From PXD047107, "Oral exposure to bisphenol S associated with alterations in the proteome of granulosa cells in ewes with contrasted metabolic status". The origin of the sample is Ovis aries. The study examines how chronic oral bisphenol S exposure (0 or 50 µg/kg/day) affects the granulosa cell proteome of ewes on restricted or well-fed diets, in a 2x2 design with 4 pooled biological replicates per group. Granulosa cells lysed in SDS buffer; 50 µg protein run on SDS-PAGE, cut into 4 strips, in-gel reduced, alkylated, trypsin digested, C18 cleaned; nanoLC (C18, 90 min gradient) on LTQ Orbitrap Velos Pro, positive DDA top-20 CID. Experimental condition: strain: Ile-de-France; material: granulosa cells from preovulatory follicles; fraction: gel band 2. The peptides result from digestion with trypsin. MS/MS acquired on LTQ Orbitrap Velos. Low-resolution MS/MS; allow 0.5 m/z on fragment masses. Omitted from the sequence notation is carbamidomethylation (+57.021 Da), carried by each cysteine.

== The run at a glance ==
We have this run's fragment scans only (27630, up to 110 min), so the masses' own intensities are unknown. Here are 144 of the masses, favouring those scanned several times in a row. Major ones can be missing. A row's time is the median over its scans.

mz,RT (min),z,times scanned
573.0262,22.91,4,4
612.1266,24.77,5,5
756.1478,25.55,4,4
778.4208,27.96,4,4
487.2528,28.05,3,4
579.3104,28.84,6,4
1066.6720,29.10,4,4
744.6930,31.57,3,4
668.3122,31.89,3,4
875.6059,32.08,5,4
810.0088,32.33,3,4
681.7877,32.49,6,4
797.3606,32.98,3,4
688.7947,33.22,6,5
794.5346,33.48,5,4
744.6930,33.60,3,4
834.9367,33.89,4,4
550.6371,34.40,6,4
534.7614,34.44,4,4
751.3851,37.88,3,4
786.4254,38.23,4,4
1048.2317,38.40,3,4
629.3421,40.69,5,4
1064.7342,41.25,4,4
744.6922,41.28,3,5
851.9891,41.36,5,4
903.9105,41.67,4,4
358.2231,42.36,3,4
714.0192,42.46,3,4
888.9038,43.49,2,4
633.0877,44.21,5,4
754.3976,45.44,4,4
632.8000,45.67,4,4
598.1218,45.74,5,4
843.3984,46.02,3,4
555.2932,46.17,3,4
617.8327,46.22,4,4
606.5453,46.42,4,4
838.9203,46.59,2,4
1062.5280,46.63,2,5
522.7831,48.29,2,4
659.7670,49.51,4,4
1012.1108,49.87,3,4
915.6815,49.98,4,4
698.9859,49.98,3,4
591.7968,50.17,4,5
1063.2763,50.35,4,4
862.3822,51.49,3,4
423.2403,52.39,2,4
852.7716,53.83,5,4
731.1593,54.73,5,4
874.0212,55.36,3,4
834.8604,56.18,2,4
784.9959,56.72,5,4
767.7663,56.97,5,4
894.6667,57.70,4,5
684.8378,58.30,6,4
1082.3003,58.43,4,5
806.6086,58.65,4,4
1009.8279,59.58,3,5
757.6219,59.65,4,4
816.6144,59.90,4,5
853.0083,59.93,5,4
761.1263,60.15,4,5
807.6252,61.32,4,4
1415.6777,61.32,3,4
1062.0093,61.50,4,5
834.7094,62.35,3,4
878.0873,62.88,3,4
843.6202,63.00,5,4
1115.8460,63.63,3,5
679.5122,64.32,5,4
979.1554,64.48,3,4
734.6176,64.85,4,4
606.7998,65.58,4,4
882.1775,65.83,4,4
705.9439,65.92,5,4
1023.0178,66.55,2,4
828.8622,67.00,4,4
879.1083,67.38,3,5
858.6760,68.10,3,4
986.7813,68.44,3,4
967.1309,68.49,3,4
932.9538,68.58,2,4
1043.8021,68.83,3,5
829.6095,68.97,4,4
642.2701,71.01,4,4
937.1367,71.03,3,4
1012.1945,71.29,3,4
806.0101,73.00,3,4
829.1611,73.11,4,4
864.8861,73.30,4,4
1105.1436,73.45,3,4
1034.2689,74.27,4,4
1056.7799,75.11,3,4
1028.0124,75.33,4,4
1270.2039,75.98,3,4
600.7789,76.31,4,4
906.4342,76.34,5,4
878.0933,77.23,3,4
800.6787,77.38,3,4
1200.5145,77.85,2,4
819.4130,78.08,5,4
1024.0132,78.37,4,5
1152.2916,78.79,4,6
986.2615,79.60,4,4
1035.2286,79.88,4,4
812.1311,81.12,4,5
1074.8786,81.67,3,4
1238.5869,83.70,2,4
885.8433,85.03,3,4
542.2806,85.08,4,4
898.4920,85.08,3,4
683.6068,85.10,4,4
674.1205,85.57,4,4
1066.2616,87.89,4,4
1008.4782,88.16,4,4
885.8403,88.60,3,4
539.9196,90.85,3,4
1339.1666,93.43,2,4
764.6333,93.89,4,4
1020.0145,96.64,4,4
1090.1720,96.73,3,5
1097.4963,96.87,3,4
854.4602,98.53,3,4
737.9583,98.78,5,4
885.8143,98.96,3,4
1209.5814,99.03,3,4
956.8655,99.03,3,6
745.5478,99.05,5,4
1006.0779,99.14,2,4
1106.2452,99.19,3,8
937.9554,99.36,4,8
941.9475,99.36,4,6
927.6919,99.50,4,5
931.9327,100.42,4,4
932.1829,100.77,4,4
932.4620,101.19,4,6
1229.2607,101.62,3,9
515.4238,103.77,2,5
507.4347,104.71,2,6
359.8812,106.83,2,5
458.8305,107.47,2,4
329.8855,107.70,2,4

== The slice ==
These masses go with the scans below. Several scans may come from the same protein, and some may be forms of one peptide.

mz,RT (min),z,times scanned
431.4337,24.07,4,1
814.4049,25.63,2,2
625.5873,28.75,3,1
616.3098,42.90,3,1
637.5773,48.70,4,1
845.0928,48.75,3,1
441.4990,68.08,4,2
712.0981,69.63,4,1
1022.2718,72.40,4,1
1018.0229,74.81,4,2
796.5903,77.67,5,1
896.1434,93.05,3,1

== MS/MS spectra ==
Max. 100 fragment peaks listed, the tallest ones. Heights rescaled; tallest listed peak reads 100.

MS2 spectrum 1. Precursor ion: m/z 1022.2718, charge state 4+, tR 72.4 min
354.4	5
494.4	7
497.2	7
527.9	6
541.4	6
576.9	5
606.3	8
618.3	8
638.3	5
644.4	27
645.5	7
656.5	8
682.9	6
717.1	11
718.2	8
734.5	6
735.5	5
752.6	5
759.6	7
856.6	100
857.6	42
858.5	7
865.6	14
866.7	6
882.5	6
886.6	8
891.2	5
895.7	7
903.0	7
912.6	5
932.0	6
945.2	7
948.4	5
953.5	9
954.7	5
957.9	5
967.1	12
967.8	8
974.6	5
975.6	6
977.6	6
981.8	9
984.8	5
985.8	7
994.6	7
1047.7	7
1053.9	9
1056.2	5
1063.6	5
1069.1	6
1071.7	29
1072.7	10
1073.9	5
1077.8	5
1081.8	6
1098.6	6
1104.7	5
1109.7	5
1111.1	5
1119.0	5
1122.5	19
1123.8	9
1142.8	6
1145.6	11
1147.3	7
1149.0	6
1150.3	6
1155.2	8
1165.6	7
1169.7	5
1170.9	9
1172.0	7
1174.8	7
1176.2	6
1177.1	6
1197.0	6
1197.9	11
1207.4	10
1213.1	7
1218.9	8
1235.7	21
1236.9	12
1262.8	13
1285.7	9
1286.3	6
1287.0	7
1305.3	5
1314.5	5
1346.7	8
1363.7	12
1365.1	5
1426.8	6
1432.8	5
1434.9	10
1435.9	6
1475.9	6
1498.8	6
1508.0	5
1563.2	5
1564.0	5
Top hit: KLHDEEIQELQAQIQEQHVQIDM[Oxidation]DVSKPDLTAALR via the M+1 peak (80%) or KLHDEEIQELQAQIQEQHVQ[Deamidated]IDM[Oxidation]DVSKPDLTAALR (5%)
The 1 Da shift has two readings: isotope or deamidation.
Protein: Vimentin (JEQ12_004197, A0A6P3EK74)
Peak assignments (first sequence):
494.4 → b4
606.3 → b5-NH3
618.3 → b10++
644.4 → y6
645.5 → y6 isotope
717.1 → y13++
752.6 → b6
759.6 → y7
856.6 → y8
857.6 → y8 isotope
865.6 → b7
866.7 → b7 isotope
967.1 → b16++
984.8 → y9
1071.7 → y10
1072.7 → y10 isotope
1122.5 → b9
1170.9 → y11
1172.0 → y11 isotope
1235.7 → b10
1236.9 → b10 isotope
1285.7 → y12
1346.7 → b11-NH3
1363.7 → b11
1432.8 → y13
1434.9 → b12
1435.9 → b12 isotope

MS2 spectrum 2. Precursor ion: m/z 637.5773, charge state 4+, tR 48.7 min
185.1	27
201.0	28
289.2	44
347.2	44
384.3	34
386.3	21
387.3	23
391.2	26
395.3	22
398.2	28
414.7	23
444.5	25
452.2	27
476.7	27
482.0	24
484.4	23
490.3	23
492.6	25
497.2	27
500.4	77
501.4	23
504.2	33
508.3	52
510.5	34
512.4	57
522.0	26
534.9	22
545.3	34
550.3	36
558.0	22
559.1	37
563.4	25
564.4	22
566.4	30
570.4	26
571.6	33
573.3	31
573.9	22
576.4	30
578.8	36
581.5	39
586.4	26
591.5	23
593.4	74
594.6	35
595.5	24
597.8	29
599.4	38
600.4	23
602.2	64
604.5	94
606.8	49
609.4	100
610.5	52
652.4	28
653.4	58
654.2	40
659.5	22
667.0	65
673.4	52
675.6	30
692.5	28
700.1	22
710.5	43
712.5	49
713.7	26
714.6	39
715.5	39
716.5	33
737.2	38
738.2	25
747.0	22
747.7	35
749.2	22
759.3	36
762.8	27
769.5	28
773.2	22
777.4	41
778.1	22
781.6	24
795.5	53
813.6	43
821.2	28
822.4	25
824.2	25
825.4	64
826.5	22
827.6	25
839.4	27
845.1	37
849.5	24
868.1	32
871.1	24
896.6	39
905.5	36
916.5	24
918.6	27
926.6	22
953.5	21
Top hit: RQVQSLTCE[Methyl]VDALKGTNESLER (80%) or RQVQSLTCEVD[Methyl]ALKGTNESLER (5%)
These differ only in where the modification sits.
Protein: Vimentin (JEQ12_004197, A0A6P3EK74)
Peak assignments (first sequence):
384.3 → b3
504.2 → y4
512.4 → b4
559.1 → b9++
599.4 → b5
609.4 → y11++
667.0 → y12++
712.5 → b6
713.7 → b6 isotope
747.7 → y6
813.6 → b7
868.1 → y15++
905.5 → y8
918.6 → y16++

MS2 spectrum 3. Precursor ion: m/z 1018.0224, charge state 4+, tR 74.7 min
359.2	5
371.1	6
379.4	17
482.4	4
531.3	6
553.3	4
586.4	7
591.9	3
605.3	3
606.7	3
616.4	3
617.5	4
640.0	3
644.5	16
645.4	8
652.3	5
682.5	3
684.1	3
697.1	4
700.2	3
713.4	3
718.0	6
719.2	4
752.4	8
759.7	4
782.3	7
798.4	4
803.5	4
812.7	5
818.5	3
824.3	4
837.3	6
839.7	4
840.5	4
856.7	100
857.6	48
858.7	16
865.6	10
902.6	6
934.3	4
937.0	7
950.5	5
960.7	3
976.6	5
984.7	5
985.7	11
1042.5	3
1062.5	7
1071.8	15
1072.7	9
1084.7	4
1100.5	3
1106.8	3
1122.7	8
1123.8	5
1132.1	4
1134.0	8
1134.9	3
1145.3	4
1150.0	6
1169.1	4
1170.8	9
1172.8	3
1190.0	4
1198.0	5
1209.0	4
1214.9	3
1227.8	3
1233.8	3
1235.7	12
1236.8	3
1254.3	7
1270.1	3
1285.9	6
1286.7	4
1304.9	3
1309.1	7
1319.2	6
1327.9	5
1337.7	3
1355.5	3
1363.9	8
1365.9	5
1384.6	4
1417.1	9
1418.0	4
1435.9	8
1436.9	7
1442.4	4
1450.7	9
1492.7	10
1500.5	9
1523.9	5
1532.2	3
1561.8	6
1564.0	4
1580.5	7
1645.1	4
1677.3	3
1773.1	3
Top hit: KLHDEEIQELQAQIQEQHVQIDMDVSKPDLTAALR (98%)
Protein: Vimentin (JEQ12_004197, A0A6P3EK74)
Peak assignments:
379.4 → b3
644.5 → y6
645.4 → y6 isotope
752.4 → b6
759.7 → y7
856.7 → y8
857.6 → y8 isotope
865.6 → b7
976.6 → b8-NH3
984.7 → y9
1071.8 → y10
1072.7 → y10 isotope
1122.7 → b9
1123.8 → b9 isotope
1170.8 → y11
1235.7 → b10
1236.8 → b10 isotope
1254.3 → y22++
1285.9 → y12
1286.7 → y12 isotope
1363.9 → b11
1450.7 → b24++
1645.1 → y15
1773.1 → y16

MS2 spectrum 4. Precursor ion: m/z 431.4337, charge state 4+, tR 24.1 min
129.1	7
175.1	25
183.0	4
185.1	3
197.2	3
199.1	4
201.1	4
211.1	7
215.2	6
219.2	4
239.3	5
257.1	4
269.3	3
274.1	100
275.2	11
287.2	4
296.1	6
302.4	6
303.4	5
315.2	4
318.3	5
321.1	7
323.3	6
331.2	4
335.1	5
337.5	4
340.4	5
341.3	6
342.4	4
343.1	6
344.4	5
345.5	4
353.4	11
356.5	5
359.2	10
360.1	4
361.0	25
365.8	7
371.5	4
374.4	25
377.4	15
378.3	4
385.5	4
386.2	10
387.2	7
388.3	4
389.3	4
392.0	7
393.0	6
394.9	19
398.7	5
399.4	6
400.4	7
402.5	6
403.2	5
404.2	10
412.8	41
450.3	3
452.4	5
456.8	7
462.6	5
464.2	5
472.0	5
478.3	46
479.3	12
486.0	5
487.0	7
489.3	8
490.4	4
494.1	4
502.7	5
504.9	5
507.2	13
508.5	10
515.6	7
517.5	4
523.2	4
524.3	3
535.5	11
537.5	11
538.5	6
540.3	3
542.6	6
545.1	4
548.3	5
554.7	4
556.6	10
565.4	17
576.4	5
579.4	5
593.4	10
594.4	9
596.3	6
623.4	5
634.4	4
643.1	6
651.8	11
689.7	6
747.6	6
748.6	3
Top hit: HTGPNSPDTANDGFVR + a calcium ion in place of two protons (+37.947 Da) (site open) (90%)
Protein: heterogeneous nuclear ribonucleoprotein H isoform X2 (HNRNPH1, A0A6P3TRT6)
Peak assignments:
175.1 → y1
274.1 → y2
296.1 → b3
404.2 → y3-NH3
478.3 → y4
479.3 → y4 isotope
507.2 → b5
565.4 → y10++
593.4 → y5
651.8 → b13++

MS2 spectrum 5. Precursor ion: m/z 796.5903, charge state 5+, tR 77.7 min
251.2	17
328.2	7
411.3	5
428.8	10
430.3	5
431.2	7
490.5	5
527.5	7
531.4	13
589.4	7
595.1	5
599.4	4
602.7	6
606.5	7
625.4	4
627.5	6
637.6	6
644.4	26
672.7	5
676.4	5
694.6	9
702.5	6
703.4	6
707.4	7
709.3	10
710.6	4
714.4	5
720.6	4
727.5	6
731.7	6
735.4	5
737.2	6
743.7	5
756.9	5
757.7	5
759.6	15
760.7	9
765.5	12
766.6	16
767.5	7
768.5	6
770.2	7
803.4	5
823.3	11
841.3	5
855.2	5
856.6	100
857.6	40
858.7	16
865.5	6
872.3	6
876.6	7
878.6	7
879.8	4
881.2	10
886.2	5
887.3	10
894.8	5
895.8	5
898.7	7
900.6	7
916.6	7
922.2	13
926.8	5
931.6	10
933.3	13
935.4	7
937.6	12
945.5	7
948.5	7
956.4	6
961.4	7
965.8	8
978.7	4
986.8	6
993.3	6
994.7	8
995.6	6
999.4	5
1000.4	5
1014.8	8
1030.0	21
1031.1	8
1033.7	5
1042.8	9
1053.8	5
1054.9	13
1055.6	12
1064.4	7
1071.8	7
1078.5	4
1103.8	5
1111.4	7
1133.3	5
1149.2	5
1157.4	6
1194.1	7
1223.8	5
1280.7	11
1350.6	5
Top hit: none found

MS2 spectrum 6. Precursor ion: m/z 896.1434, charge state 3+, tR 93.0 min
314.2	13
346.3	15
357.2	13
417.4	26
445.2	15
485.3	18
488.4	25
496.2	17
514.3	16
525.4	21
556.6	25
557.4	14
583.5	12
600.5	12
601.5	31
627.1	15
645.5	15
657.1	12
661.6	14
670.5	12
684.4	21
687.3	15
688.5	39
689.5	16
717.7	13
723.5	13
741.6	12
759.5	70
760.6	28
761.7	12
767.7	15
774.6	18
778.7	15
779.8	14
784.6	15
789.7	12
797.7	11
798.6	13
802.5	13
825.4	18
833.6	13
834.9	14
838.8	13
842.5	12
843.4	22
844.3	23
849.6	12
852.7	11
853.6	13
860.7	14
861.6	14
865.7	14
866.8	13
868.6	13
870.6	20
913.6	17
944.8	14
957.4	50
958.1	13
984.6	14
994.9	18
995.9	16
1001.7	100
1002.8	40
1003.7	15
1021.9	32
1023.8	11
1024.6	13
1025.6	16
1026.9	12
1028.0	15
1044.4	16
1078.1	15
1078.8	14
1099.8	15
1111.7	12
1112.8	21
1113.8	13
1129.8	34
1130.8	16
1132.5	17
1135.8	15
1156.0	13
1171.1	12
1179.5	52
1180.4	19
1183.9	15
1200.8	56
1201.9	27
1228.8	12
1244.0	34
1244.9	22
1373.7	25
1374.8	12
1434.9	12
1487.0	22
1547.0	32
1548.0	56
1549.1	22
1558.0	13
Top hit: SLESDLEDLKDQIAQLEASLAAAKK (99%)
Protein: Lamin-B1 (JEQ12_016559, A0A6P3E4M2)
Peak assignments:
346.3 → y3
417.4 → y4
488.4 → y5
514.3 → b5-H2O
583.5 → y6-H2O
601.5 → y6
645.5 → b6
670.5 → y7-H2O
688.5 → y7
689.5 → y7 isotope
759.5 → y8
760.6 → y8 isotope
843.4 → b15++ or y16++
870.6 → y9-H2O
957.4 → y18++
984.6 → b9-H2O or y10-NH3
1001.7 → y10
1002.8 → y10 isotope
1021.9 → y19++
1111.7 → y11-H2O
1129.8 → y11
1130.8 → y11 isotope
1135.8 → b21++ or y21++
1171.1 → b22++
1179.5 → y22++
1200.8 → y12
1201.9 → y12 isotope
1244.0 → y23++
1373.7 → b12
1374.8 → b12 isotope

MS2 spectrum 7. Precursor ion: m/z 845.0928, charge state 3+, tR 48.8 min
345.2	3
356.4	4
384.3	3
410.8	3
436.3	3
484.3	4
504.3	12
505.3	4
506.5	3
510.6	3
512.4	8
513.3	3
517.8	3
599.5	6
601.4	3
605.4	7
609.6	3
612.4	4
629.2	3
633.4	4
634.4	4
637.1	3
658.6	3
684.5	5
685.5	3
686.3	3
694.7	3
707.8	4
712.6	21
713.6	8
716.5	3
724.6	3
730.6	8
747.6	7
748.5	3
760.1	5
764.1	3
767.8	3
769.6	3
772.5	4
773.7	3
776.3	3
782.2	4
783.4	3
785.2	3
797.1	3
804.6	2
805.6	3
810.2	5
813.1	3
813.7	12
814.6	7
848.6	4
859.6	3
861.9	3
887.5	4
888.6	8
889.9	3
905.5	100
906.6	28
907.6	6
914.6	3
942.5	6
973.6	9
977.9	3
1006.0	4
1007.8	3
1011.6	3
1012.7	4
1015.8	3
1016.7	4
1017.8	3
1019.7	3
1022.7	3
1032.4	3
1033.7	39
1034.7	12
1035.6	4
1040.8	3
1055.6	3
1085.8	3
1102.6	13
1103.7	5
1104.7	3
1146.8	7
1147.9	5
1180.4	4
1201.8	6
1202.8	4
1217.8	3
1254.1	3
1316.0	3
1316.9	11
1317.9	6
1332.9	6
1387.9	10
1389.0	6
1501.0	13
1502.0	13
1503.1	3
Top hit: RQVQSLTCEVDALKGTNESLER (99%)
Protein: Vimentin (JEQ12_004197, A0A6P3EK74)
Peak assignments:
356.4 → a3
384.3 → b3
504.3 → y4
505.3 → y4 isotope
512.4 → b4
513.3 → b4 isotope
599.5 → b5
633.4 → y5
712.6 → b6
713.6 → b6 isotope
747.6 → y6
748.5 → y6 isotope
813.7 → b7
814.6 → b7 isotope
848.6 → y7
888.6 → y8-NH3
905.5 → y8
906.6 → y8 isotope
973.6 → b8
1033.7 → y9
1034.7 → y9 isotope
1102.6 → b9
1103.7 → b9 isotope
1146.8 → y10
1147.9 → y10 isotope
1201.8 → b10
1202.8 → b10 isotope
1217.8 → y11
1316.9 → b11
1317.9 → b11 isotope
1332.9 → y12
1387.9 → b12
1389.0 → b12 isotope
1501.0 → b13
1502.0 → b13 isotope

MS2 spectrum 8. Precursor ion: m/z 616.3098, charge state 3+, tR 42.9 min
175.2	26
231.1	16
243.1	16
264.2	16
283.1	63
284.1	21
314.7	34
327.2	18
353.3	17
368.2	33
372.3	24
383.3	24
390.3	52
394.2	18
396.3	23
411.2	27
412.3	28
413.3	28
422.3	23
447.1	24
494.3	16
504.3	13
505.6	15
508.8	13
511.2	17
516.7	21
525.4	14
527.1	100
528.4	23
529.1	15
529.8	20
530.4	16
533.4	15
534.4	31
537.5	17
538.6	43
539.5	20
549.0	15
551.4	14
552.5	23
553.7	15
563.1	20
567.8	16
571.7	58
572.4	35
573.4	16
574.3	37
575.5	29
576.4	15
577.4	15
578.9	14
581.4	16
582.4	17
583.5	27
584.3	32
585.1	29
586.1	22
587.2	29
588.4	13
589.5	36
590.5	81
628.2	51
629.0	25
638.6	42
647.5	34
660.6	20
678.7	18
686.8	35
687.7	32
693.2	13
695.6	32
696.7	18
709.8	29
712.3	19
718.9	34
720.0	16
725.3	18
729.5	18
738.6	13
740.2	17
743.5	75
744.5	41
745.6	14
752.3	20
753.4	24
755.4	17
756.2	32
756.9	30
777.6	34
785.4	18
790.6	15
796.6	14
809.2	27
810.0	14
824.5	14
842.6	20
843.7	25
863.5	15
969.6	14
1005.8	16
Top hit: no peptide assigned

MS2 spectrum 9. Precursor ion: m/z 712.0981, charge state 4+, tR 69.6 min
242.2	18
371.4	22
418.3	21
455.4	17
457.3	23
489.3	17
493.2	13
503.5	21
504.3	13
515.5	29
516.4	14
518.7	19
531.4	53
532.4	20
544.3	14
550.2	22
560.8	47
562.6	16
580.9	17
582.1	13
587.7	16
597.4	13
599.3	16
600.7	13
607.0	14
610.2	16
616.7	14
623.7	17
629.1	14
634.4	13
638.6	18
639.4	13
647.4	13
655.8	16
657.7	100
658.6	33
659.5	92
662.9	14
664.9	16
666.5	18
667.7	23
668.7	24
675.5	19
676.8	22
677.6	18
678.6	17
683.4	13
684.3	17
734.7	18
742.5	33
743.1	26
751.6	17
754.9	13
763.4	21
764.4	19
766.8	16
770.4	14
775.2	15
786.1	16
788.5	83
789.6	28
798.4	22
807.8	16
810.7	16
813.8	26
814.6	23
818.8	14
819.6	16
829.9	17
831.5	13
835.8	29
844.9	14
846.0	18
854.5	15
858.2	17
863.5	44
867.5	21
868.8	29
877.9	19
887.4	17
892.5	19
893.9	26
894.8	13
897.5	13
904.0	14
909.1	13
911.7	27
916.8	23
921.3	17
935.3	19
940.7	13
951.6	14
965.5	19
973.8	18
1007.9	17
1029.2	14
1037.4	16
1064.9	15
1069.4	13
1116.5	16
Top hit: IQEIIEQLDVTTSEYEKEKLNER with a calcium ion in place of two protons (+37.947 Da); the site is not settled (90%)
Protein: Uncharacterized protein (HSPD1, A0AC11EH15)
Peak assignments:
242.2 → b2
371.4 → b3
418.3 → y3
531.4 → y4
532.4 → y4 isotope
597.4 → b5
659.5 → y5
788.5 → y6
789.6 → y6 isotope
819.6 → b14++
863.5 → y14++
892.5 → b7
921.3 → y15++

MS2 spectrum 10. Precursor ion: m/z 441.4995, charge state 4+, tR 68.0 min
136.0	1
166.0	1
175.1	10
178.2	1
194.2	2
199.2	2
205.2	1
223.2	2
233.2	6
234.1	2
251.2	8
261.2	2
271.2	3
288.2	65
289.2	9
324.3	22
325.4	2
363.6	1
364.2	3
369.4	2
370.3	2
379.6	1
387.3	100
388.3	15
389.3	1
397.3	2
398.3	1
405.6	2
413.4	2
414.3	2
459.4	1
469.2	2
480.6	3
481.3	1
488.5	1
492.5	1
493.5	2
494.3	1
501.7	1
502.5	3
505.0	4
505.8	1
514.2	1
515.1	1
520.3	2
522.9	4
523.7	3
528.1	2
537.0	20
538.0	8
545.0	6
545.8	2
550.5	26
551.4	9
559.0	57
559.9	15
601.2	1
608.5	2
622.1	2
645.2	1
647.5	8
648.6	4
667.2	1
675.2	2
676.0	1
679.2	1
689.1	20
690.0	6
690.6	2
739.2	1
Top hit: CLKVGMLKEGM[Oxidation]LVLR (90%) or CLKVGM[Oxidation]LKEGMLVLR (10%)
These differ only in where the modification sits.
Protein: Nuclear receptor domain-containing protein (JEQ12_003558, A0A836CYB7)
Peak assignments (first sequence):
175.1 → y1
194.2 → y3++
271.2 → y2-NH3
288.2 → y2
324.3 → y5++
387.3 → y3
388.3 → y3 isotope
559.0 → b10++
647.5 → y5
648.6 → y5 isotope
689.1 → b12++

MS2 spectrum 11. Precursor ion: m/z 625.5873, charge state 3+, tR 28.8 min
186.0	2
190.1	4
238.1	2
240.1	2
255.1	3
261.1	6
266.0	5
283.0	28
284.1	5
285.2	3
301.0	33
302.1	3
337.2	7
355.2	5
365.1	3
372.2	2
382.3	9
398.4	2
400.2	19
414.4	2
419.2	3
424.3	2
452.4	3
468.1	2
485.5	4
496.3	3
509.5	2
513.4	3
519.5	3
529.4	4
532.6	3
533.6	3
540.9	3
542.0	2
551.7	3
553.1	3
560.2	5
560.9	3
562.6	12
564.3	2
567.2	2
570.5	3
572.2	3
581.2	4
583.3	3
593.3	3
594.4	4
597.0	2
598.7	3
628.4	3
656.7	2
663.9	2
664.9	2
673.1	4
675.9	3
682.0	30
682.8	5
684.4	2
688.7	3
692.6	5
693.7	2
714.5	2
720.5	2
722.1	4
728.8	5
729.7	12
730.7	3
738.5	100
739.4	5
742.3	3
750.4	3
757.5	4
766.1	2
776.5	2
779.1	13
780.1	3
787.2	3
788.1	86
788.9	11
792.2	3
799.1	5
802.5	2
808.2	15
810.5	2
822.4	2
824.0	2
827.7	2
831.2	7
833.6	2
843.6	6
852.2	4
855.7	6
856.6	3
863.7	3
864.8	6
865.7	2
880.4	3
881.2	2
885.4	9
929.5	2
Top hit: DGQVINETSQHHDDLE with a calcium ion in place of two protons (+37.947 Da) (unlocalised) (90%)
Protein: Vimentin (JEQ12_004197, A0A6P3EK74)
Peak assignments:
261.1 → y2
283.0 → b3-H2O
301.0 → b3
382.3 → b4-H2O
400.2 → b4
562.6 → y14-H2O+++ or y14-NH3+++
682.0 → y11++
729.7 → y12-H2O++ or y12-NH3++
738.5 → y12++
779.1 → y13-H2O++
788.1 → y13++
808.2 → b14++

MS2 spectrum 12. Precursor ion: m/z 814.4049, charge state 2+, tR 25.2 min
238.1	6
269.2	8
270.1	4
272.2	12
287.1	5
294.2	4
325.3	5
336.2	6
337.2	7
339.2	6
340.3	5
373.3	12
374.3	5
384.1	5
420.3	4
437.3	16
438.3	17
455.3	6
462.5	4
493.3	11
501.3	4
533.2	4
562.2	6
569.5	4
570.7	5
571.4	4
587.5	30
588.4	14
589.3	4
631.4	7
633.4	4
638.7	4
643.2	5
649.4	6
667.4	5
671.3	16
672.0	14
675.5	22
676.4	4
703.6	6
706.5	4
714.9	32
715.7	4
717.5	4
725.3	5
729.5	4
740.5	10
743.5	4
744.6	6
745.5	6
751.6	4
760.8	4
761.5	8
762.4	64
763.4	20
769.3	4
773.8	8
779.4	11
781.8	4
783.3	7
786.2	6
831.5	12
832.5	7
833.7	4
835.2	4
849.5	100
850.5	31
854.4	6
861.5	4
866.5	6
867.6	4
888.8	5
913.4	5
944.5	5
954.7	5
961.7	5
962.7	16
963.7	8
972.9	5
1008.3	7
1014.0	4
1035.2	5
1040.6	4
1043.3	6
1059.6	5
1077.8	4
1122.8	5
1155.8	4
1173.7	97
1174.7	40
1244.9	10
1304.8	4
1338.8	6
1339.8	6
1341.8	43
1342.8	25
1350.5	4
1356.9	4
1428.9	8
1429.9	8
Top hit: QASPAPNISSSSQTPR (99%)
Protein: Lipase maturation factor 2 (LMF2, A0AC11BBH3)
Peak assignments:
269.2 → b3-H2O
272.2 → y2
287.1 → b3
373.3 → y3
384.1 → b4
437.3 → b5-H2O
438.3 → b5-NH3
455.3 → b5
501.3 → y4
571.4 → y5-NH3
587.5 → y11++
649.4 → b7-NH3
671.3 → y13++
675.5 → y6
676.4 → y6 isotope
714.9 → y14++
745.5 → y7-NH3
761.5 → b8-H2O
762.4 → y7
763.4 → y7 isotope
779.4 → b8
831.5 → y8-H2O
849.5 → y8
850.5 → y8 isotope
866.5 → b9
867.6 → b9 isotope
962.7 → y9
963.7 → y9 isotope
1040.6 → b11
1059.6 → y10-NH3
1173.7 → y11
1174.7 → y11 isotope
1244.9 → y12
1338.8 → b14-H2O
1341.8 → y13
1342.8 → y13 isotope
1356.9 → b14
1428.9 → y14
1429.9 → y14 isotope

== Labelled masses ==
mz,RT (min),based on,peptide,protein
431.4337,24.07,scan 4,HTGPNSPDTANDGFVR with a calcium ion in place of two protons (+37.947 Da) (unlocalised),HNRNPH1
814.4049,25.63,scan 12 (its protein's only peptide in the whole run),QASPAPNISSSSQTPR,LMF2 (rests on one peptide)
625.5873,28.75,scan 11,"DGQVINETSQHHDDLE plus a calcium ion in place of two protons (+37.947 Da), site not determined",Vimentin (A0A6P3EK74)
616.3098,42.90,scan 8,unknown,-
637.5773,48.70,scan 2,RQVQSLTCE[Methyl]VDALKGTNESLER (site uncertain),Vimentin (A0A6P3EK74)
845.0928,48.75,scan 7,RQVQSLTCEVDALKGTNESLER,Vimentin (A0A6P3EK74)
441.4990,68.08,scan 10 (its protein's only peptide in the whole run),CLKVGMLKEGM[Oxidation]LVLR (site uncertain),Nuclear receptor domain-containing protein (A0A836CYB7) (rests on one peptide)
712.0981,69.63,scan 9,IQEIIEQLDVTTSEYEKEKLNER + a calcium ion in place of two protons (+37.947 Da) (site open),HSPD1
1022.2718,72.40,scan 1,KLHDEEIQELQAQIQEQHVQIDM[Oxidation]DVSKPDLTAALR via the M+1 peak (uncertain),Vimentin (A0A6P3EK74)
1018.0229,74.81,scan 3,KLHDEEIQELQAQIQEQHVQIDMDVSKPDLTAALR,Vimentin (A0A6P3EK74)
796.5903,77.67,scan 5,unknown,-
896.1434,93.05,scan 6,SLESDLEDLKDQIAQLEASLAAAKK,Lamin-B1 (A0A6P3E4M2)

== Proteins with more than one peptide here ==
- Scans 1, 2, 3, 7 and 11: 3 peptides of Vimentin (JEQ12_004197, A0A6P3EK74). These scans cover residues 236-270, 321-342 and 451-466 of its 466 residues.